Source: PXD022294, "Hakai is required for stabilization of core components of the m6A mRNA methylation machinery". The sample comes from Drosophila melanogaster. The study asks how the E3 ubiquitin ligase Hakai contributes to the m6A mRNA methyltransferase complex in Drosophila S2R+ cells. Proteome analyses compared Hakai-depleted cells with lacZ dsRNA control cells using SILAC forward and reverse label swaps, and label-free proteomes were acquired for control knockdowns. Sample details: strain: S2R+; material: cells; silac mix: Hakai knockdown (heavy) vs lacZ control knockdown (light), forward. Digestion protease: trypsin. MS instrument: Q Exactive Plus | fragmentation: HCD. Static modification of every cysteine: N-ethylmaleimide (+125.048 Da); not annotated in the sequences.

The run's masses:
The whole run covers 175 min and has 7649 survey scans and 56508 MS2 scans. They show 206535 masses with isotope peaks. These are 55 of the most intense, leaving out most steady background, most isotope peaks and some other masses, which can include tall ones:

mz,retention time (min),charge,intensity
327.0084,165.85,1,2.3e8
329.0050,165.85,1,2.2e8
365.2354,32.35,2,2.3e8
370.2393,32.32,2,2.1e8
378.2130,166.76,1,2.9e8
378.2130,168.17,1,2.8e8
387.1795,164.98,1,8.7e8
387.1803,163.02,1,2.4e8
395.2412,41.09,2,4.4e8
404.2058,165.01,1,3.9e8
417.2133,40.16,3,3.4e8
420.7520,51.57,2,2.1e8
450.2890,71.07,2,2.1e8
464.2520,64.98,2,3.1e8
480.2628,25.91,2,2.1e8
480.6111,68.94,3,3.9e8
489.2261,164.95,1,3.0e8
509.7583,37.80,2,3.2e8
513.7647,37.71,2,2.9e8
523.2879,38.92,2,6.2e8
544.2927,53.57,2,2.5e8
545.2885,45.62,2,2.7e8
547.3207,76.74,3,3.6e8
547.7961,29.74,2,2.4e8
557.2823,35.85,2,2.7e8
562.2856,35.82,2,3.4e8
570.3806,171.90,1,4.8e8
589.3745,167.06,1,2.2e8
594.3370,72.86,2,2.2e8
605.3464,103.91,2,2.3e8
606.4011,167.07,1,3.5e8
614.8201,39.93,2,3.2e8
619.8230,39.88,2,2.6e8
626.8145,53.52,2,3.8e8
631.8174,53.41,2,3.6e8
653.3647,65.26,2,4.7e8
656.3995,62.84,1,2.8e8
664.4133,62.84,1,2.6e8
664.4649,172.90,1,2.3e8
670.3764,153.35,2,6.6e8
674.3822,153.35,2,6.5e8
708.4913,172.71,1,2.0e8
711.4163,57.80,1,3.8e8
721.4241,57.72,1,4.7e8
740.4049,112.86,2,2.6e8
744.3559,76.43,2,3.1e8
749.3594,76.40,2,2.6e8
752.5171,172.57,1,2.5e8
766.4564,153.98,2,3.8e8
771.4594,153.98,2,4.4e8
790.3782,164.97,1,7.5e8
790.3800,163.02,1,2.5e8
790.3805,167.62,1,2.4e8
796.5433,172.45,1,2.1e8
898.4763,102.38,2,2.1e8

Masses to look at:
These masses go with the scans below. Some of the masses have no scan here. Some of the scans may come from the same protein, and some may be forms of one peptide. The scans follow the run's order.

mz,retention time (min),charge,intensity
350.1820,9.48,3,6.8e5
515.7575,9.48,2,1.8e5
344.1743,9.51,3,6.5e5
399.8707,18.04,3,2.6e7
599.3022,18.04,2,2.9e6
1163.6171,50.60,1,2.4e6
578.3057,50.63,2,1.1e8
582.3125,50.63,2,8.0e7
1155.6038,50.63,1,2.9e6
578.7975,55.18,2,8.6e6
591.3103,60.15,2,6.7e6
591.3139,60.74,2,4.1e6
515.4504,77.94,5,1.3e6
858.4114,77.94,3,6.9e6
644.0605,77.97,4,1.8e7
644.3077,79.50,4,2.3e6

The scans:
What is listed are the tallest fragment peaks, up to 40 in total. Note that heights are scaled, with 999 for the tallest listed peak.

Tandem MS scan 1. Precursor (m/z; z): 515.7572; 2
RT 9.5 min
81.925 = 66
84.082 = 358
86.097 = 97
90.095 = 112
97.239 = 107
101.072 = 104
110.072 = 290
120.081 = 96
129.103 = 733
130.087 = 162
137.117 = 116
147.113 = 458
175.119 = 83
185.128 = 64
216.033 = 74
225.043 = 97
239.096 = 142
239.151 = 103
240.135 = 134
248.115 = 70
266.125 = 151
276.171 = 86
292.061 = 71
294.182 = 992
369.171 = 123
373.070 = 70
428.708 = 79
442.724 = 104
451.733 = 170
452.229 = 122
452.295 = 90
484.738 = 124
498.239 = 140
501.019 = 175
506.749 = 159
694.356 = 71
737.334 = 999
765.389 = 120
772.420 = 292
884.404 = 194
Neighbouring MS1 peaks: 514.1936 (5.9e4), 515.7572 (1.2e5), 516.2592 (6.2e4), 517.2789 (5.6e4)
Ion assignments:
- 147.113: y(1)
- 294.182: y(2)
- 694.356: y(5)
- 765.389: y(6)
- 451.733: y(7)(2+)
- 266.125: b(3)
- 737.334: b(7)
- 369.171: b(7)(2+)
- 884.404: b(8)
- 129.103: y(1)-18
- 130.087: y(1)-17
- 276.171: y(2)-18
- 442.724: y(7)-18(2+)
- 248.115: b(3)-18
- 101.072: a(2)
- 506.749: p-18(2+)
- 84.082: imm K-17
- 110.072: imm H
- 120.081: imm F
Suggested sequence: GAHAREDFK, firm, 99%

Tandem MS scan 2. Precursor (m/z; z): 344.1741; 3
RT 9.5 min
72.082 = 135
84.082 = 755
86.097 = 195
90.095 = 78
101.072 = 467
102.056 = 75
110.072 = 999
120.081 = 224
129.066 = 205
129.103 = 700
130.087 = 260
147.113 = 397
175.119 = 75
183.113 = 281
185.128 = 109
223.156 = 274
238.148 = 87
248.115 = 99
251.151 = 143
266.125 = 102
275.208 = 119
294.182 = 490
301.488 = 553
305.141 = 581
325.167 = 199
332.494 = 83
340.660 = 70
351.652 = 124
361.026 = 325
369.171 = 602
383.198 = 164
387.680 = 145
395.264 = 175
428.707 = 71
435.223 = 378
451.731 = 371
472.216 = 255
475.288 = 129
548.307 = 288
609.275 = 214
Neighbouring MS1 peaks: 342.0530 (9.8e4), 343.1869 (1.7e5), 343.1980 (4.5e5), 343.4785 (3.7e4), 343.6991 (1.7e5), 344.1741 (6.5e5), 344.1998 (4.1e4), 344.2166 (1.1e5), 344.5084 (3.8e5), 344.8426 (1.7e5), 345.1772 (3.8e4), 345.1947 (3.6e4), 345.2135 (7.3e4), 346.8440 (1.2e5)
Same neutral mass as scan 1, at another charge and at about the same time. Recurring here: that scan's b(3), b(7)(2+), y(1), y(2) and y(7)(2+).
Ion assignments:
- 147.113: y(1)
- 294.182: y(2)
- 383.198: y(6)(2+)
- 451.731: y(7)(2+)
- 301.488: y(7)(3+)
- 325.167: y(8)(3+)
- 129.066: b(2)
- 266.125: b(3)
- 369.171: b(7)(2+)
- 129.103: y(1)-18
- 130.087: y(1)-17
- 248.115: b(3)-18
- 101.072: a(2)
- 472.216: internal ARED
- 84.082: imm K-17
- 102.056: imm E
- 110.072: imm H
- 120.081: imm F
Suggested sequence: GAHAREDFK, firm, 99%

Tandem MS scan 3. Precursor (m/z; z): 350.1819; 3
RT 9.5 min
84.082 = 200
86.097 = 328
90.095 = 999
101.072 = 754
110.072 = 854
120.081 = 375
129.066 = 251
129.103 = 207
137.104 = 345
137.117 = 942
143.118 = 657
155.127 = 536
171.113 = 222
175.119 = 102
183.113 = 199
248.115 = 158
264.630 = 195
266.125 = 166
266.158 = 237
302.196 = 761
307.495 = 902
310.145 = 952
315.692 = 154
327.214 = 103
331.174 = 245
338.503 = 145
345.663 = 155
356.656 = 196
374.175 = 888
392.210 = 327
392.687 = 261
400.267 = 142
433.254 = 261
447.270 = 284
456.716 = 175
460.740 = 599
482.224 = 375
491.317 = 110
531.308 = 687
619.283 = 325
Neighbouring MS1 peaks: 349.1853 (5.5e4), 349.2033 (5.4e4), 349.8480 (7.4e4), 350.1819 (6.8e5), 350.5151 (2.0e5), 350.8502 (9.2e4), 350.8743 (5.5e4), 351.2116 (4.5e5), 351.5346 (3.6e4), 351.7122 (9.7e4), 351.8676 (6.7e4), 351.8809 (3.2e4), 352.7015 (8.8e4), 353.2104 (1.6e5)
Compared with scan 2, the neutral mass is about 18.02 Da heavier. The peaks in common include scan 2's b(2) and b(3). Shifted by that mass, divided by the ion's charge: that scan's y(6)(2+) to 392.210, y(7)(2+) to 460.740, y(7)(3+) to 307.495, y(8)(3+) to 331.174.
Ion assignments:
- 155.127: y(1)
- 302.196: y(2)
- 392.210: y(6)(2+)
- 460.740: y(7)(2+)
- 307.495: y(7)(3+)
- 331.174: y(8)(3+)
- 129.066: b(2)
- 266.125: b(3)
- 374.175: b(7)(2+)
- 137.117: y(1)-18
- 264.630: y(4)-18(2+)
- 248.115: b(3)-18
- 101.072: a(2)
- 482.224: internal AR(+10.01)ED
- 110.072: imm H
- 120.081: imm F
Suggested sequence: GAHAR(+10.01)EDFK(+8.01), firm, 98%

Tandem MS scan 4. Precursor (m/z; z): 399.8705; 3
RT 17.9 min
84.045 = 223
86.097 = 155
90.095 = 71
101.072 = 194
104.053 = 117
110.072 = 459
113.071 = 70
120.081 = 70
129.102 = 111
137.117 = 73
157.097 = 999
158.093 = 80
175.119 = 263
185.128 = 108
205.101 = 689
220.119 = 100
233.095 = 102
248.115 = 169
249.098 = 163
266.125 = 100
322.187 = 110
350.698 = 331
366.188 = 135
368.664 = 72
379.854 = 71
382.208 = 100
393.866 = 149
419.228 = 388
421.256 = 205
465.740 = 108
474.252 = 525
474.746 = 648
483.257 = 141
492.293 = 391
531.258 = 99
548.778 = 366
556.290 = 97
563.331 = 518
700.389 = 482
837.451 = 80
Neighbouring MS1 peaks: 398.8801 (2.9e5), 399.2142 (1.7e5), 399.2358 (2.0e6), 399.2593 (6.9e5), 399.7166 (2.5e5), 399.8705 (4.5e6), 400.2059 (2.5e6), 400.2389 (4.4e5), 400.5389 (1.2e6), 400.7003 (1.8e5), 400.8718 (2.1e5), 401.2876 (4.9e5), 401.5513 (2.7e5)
Ion assignments:
- 175.119: y(1)
- 322.187: y(2)
- 421.256: y(3)
- 492.293: y(4)
- 563.331: y(5)
- 700.389: y(6)
- 350.698: y(6)(2+)
- 837.451: y(7)
- 419.228: y(7)(2+)
- 483.257: y(8)(2+)
- 548.778: y(9)(2+)
- 366.188: y(9)(3+)
- 233.095: b(2)
- 158.093: y(1)-17
- 474.746: y(8)-17(2+)
- 205.101: a(2)
- 393.866: p-18(3+)
- 266.125: internal QH
- 84.045: imm Q-17
- 101.072: imm Q
- 104.053: imm M
- 110.072: imm H
- 120.081: imm F
Suggested sequence: TMQHHAAVFR, firm, 99%

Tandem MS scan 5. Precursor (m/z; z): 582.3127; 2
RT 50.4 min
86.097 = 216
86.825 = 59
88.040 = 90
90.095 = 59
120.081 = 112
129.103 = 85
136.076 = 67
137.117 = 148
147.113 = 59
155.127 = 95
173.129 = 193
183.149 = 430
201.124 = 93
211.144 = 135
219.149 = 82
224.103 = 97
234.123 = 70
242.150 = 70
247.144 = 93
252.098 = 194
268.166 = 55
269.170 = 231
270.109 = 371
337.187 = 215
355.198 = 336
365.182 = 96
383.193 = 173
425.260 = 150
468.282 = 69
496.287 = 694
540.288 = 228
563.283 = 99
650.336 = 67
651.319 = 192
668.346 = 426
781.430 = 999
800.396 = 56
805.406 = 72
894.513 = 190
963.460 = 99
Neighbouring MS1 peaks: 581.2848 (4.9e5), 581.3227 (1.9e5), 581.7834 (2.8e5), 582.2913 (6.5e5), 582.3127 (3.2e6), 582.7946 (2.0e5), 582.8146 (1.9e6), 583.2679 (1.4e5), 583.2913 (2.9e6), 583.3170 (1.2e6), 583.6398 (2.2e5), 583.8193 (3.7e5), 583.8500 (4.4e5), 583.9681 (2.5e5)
Ion assignments:
- 155.127: y(1)
- 269.170: y(2)
- 425.260: y(4)
- 540.288: y(5)
- 668.346: y(6)
- 781.430: y(7)
- 894.513: y(8)
- 496.287: y(9)(2+)
- 270.109: b(3)
- 383.193: b(4)
- 137.117: y(1)-18
- 650.336: y(6)-18
- 651.319: y(6)-17
- 252.098: b(3)-18
- 365.182: b(4)-18
- 88.040: a(1)
- 355.198: a(4)
- 183.149: internal PI-28
- 211.144: internal PI
- 242.150: internal LQ
- 268.166: internal GPI
- 86.097: imm L/I
Suggested sequence: DGPILQDGVNK(+8.01), firm, 99%

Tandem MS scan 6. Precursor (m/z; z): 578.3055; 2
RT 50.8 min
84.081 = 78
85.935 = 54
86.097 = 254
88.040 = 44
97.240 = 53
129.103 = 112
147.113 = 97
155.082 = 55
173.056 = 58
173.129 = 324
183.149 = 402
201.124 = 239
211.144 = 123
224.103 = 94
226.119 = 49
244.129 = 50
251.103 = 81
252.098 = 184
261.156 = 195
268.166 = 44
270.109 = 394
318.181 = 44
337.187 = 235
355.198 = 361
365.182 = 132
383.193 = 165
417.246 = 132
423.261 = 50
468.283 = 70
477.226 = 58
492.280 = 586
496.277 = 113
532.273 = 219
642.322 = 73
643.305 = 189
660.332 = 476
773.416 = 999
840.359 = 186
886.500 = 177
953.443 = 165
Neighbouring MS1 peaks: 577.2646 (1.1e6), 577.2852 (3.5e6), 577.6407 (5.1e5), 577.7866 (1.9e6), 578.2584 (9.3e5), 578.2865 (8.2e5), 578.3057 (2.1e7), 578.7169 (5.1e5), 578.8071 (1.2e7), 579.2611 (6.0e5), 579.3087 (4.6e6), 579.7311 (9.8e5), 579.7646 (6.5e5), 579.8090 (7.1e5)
Relative to scan 5, this peptide measures about 8.01 Da lighter. The peaks in common include scan 5's b(3) and b(4). Moved by the same mass: scan 5's y(1) to 147.113, y(2) to 261.156, y(4) to 417.246, y(5) to 532.273, y(6) to 660.332.
Ion assignments:
- 147.113: y(1)
- 261.156: y(2)
- 417.246: y(4)
- 532.273: y(5)
- 660.332: y(6)
- 773.416: y(7)
- 886.500: y(8)
- 492.280: y(9)(2+)
- 173.056: b(2)
- 270.109: b(3)
- 383.193: b(4)
- 496.277: b(5)
- 129.103: y(1)-18
- 244.129: y(2)-17
- 642.322: y(6)-18
- 643.305: y(6)-17
- 252.098: b(3)-18
- 365.182: b(4)-18
- 88.040: a(1)
- 355.198: a(4)
- 468.283: a(5)
- 155.082: internal GP
- 183.149: internal PI-28
- 211.144: internal PI
- 268.166: internal GPI
- 84.081: imm K-17
- 86.097: imm L/I
Suggested sequence: DGPILQDGVNK, firm, 99%

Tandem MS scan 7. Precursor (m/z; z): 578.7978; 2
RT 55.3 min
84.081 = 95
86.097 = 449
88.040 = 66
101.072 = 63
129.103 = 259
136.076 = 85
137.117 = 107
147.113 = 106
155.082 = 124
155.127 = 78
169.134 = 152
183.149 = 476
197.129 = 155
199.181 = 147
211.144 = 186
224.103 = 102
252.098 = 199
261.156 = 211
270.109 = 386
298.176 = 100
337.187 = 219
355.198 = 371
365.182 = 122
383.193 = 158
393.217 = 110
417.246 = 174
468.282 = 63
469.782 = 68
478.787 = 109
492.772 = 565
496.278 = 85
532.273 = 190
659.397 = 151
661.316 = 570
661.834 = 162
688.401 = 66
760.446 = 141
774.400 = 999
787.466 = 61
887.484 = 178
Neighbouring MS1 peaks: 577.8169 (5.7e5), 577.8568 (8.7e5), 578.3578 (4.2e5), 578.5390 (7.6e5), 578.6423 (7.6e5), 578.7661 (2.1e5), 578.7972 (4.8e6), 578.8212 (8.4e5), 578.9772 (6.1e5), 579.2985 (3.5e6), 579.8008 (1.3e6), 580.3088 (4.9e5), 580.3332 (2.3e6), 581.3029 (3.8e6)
Against scan 6, the neutral mass is about 0.98 Da heavier. Recurring here: scan 6's b(3), b(4), b(5), y(1), y(2), y(4) and y(5). Shifted by that mass, divided by the ion's charge: scan 6's y(6) to 661.316, y(7) to 774.400, y(8) to 887.484, y(9)(2+) to 492.772.
Ion assignments:
- 147.113: y(1)
- 261.156: y(2)
- 417.246: y(4)
- 532.273: y(5)
- 661.316: y(6)
- 774.400: y(7)
- 887.484: y(8)
- 492.772: y(9)(2+)
- 270.109: b(3)
- 383.193: b(4)
- 496.278: b(5)
- 129.103: y(1)-18
- 252.098: b(3)-18
- 365.182: b(4)-18
- 88.040: a(1)
- 355.198: a(4)
- 468.282: a(5)
- 155.082: internal GP
- 183.149: internal PI-28
- 211.144: internal PI
- 84.081: imm K-17
- 86.097: imm L/I
Suggested sequence: DGPILQ(+0.98)DGVNK, firm, 99%

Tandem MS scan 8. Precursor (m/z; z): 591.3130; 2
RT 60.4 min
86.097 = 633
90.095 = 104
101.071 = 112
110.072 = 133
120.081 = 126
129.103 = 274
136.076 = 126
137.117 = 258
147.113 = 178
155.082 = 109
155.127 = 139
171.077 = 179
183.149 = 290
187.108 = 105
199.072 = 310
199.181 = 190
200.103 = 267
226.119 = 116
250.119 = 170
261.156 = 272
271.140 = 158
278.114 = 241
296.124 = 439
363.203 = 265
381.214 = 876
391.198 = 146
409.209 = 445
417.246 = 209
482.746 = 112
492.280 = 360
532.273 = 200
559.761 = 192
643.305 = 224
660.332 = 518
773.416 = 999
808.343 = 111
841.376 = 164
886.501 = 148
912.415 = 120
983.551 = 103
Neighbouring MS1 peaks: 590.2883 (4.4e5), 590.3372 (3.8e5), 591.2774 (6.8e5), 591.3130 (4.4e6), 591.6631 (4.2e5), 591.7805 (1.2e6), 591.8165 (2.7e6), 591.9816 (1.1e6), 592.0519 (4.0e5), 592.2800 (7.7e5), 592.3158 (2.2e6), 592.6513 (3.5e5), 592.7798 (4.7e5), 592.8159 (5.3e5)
Compared with scan 6, this peptide measures about 26.01 Da heavier. Recurring here: that scan's y(1), y(2), y(4), y(5), y(6), y(7), y(8) and y(9)(2+). Moved by the same mass: that scan's b(2) to 199.072, b(3) to 296.124, b(4) to 409.209.
Ion assignments:
- 147.113: y(1)
- 261.156: y(2)
- 417.246: y(4)
- 532.273: y(5)
- 660.332: y(6)
- 773.416: y(7)
- 886.501: y(8)
- 983.551: y(9)
- 492.280: y(9)(2+)
- 199.072: b(2)
- 296.124: b(3)
- 409.209: b(4)
- 129.103: y(1)-18
- 643.305: y(6)-17
- 278.114: b(3)-18
- 391.198: b(4)-18
- 171.077: a(2)
- 381.214: a(4)
- 155.082: internal GP
- 271.140: internal GVN
- 86.097: imm L/I
- 101.071: imm Q
Suggested sequence: (+26.02)-DGPILQDGVNK, fair, 80%

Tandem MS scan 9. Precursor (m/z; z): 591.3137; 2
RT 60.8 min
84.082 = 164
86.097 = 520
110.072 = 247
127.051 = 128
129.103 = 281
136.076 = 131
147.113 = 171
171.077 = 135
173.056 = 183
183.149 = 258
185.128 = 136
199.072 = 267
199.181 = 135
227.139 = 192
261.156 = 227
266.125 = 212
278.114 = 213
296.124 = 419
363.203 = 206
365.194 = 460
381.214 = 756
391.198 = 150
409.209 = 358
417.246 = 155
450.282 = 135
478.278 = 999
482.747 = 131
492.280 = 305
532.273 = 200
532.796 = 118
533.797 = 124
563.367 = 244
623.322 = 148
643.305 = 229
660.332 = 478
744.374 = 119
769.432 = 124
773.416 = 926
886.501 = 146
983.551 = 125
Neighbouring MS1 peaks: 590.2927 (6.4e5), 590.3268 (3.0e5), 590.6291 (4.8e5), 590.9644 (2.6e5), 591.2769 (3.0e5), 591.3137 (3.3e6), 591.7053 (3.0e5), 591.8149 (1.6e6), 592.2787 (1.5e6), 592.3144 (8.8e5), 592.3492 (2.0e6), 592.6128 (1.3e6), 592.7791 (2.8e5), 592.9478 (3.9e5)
Compared with scan 6, the neutral mass is about 26.02 Da heavier. The peaks in common include scan 6's y(1), y(2), y(4), y(5), y(6), y(7), y(8) and y(9)(2+). Shifted by that mass: that scan's b(2) to 199.072, b(3) to 296.124, b(4) to 409.209.
Ion assignments:
- 147.113: y(1)
- 261.156: y(2)
- 417.246: y(4)
- 532.273: y(5)
- 660.332: y(6)
- 773.416: y(7)
- 886.501: y(8)
- 983.551: y(9)
- 492.280: y(9)(2+)
- 199.072: b(2)
- 296.124: b(3)
- 409.209: b(4)
- 129.103: y(1)-18
- 643.305: y(6)-17
- 278.114: b(3)-18
- 391.198: b(4)-18
- 171.077: a(2)
- 381.214: a(4)
- 173.056: internal DG
- 84.082: imm K-17
- 86.097: imm L/I
Suggested sequence: (+26.02)-DGPILQDGVNK, fair, 75%

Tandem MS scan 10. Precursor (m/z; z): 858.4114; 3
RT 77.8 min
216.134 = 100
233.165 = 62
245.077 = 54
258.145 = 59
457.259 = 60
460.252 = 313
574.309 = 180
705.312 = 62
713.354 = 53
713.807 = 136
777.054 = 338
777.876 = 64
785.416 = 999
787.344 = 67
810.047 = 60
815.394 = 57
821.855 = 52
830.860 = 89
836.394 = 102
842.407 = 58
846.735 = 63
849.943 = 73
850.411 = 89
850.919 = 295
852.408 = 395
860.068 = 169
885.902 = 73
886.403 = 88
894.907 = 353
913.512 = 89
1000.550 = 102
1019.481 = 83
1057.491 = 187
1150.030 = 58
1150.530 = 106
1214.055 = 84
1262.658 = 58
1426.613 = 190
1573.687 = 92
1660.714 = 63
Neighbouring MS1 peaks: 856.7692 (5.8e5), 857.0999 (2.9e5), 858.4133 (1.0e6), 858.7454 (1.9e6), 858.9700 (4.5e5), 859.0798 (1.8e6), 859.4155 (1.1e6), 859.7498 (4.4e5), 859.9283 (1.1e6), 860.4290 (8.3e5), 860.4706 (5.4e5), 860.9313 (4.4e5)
Ion assignments:
- 460.252: y(4)
- 785.416: y(7)
- 913.512: y(8)
- 457.259: y(8)(2+)
- 1000.550: y(9)
- 574.309: y(10)(2+)
- 713.354: y(12)(2+)
- 777.876: y(13)(2+)
- 777.054: y(19)(3+)
- 815.394: y(20)(3+)
- 245.077: b(2)
- 1019.481: b(8)
- 1426.613: b(11)
- 713.807: b(11)(2+)
- 1573.687: b(12)
- 787.344: b(12)(2+)
- 1660.714: b(13)
- 830.860: b(13)(2+)
- 894.907: b(14)(2+)
- 1057.491: b(17)(2+)
- 1150.030: b(19)(2+)
- 1214.055: b(20)(2+)
- 258.145: y(2)-17
- 821.855: b(13)-18(2+)
- 885.902: b(14)-18(2+)
- 886.403: b(14)-17(2+)
- 852.408: p-18(3+)
- 216.134: internal SK
- 1150.530: b(19)(2+) 13C
Suggested sequence: EDFKVREDEYDFSKPLDGQQK, firm, 99%

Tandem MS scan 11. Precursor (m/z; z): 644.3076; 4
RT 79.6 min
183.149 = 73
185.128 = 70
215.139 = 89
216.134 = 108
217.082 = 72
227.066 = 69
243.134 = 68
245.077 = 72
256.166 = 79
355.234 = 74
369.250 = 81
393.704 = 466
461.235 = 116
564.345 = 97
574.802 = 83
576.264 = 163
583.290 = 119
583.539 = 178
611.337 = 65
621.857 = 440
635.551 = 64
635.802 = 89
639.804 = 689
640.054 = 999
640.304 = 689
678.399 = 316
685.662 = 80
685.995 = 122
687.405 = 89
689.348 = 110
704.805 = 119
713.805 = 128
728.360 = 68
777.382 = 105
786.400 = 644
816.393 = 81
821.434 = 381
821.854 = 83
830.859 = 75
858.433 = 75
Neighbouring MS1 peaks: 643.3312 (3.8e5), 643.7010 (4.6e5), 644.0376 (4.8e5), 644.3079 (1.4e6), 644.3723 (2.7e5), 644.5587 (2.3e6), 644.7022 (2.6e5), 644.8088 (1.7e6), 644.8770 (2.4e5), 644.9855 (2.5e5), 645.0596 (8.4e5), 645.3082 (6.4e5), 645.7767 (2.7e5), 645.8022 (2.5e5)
Compared with scan 10, the neutral mass is about 0.99 Da heavier. The peaks in common include scan 10's b(2), b(11)(2+) and b(13)(2+). Shifted by that mass, divided by the ion's charge: scan 10's y(4) to 461.235, y(7) to 786.400, y(10)(2+) to 574.802, y(19)(3+) to 777.382.
Ion assignments:
- 461.235: y(4)
- 576.264: y(5)
- 689.348: y(6)
- 786.400: y(7)
- 393.704: y(7)(2+)
- 574.802: y(10)(2+)
- 685.662: y(17)(3+)
- 728.360: y(18)(3+)
- 777.382: y(19)(3+)
- 583.290: y(19)(4+)
- 245.077: b(2)
- 713.805: b(11)(2+)
- 830.859: b(13)(2+)
- 227.066: b(2)-18
- 704.805: b(11)-18(2+)
- 821.854: b(13)-18(2+)
- 217.082: a(2)
- 639.804: p-18(4+)
- 640.054: p-17(4+)
- 216.134: internal SK
- 583.539: y(19)(4+) 13C
- 640.304: p-17(4+) 13C
- 685.995: y(17)(3+) 13C
Suggested sequence: EDFKVREDEYDFSKPLDGQQ(+0.98)K, tentative, 50%; else EDFKVREDEYDFSKPLDGQ(+0.98)QK, speculative, 35%
The fragments leave the site open.

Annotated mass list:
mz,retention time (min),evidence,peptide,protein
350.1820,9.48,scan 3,GAHAR(+10.01)EDFK(+8.01),SdhA
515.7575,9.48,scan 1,GAHAREDFK,SdhA
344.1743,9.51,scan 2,GAHAREDFK,SdhA
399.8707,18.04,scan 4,TMQHHAAVFR,SdhA
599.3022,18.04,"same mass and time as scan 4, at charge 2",TMQHHAAVFR,SdhA
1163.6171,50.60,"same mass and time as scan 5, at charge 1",DGPILQDGVNK(+8.01),SdhA
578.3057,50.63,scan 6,DGPILQDGVNK,SdhA
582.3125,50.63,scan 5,DGPILQDGVNK(+8.01),SdhA
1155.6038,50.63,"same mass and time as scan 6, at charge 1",DGPILQDGVNK,SdhA
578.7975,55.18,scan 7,DGPILQ(+0.98)DGVNK,SdhA
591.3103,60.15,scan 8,(+26.02)-DGPILQDGVNK (uncertain),"SdhA, if the peptide is right"
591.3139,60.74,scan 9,(+26.02)-DGPILQDGVNK (uncertain),"SdhA, if the peptide is right"
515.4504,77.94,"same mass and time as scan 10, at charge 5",EDFKVREDEYDFSKPLDGQQK,SdhA
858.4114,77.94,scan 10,EDFKVREDEYDFSKPLDGQQK,SdhA
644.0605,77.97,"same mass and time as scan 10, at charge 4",EDFKVREDEYDFSKPLDGQQK,SdhA
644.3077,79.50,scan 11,EDFKVREDEYDFSKPLDGQQ(+0.98)K (site uncertain),SdhA

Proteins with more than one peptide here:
- Scans 1, 2, 3, 4, 5, 6, 7, 10 and 11: 4 peptides of Succinate dehydrogenase [ubiquinone] flavoprotein subunit, mitochondrial (SdhA, Q94523). These scans cover residues 516-536 and 588-613 of its 661 residues. Scans 8 and 9 may belong here too.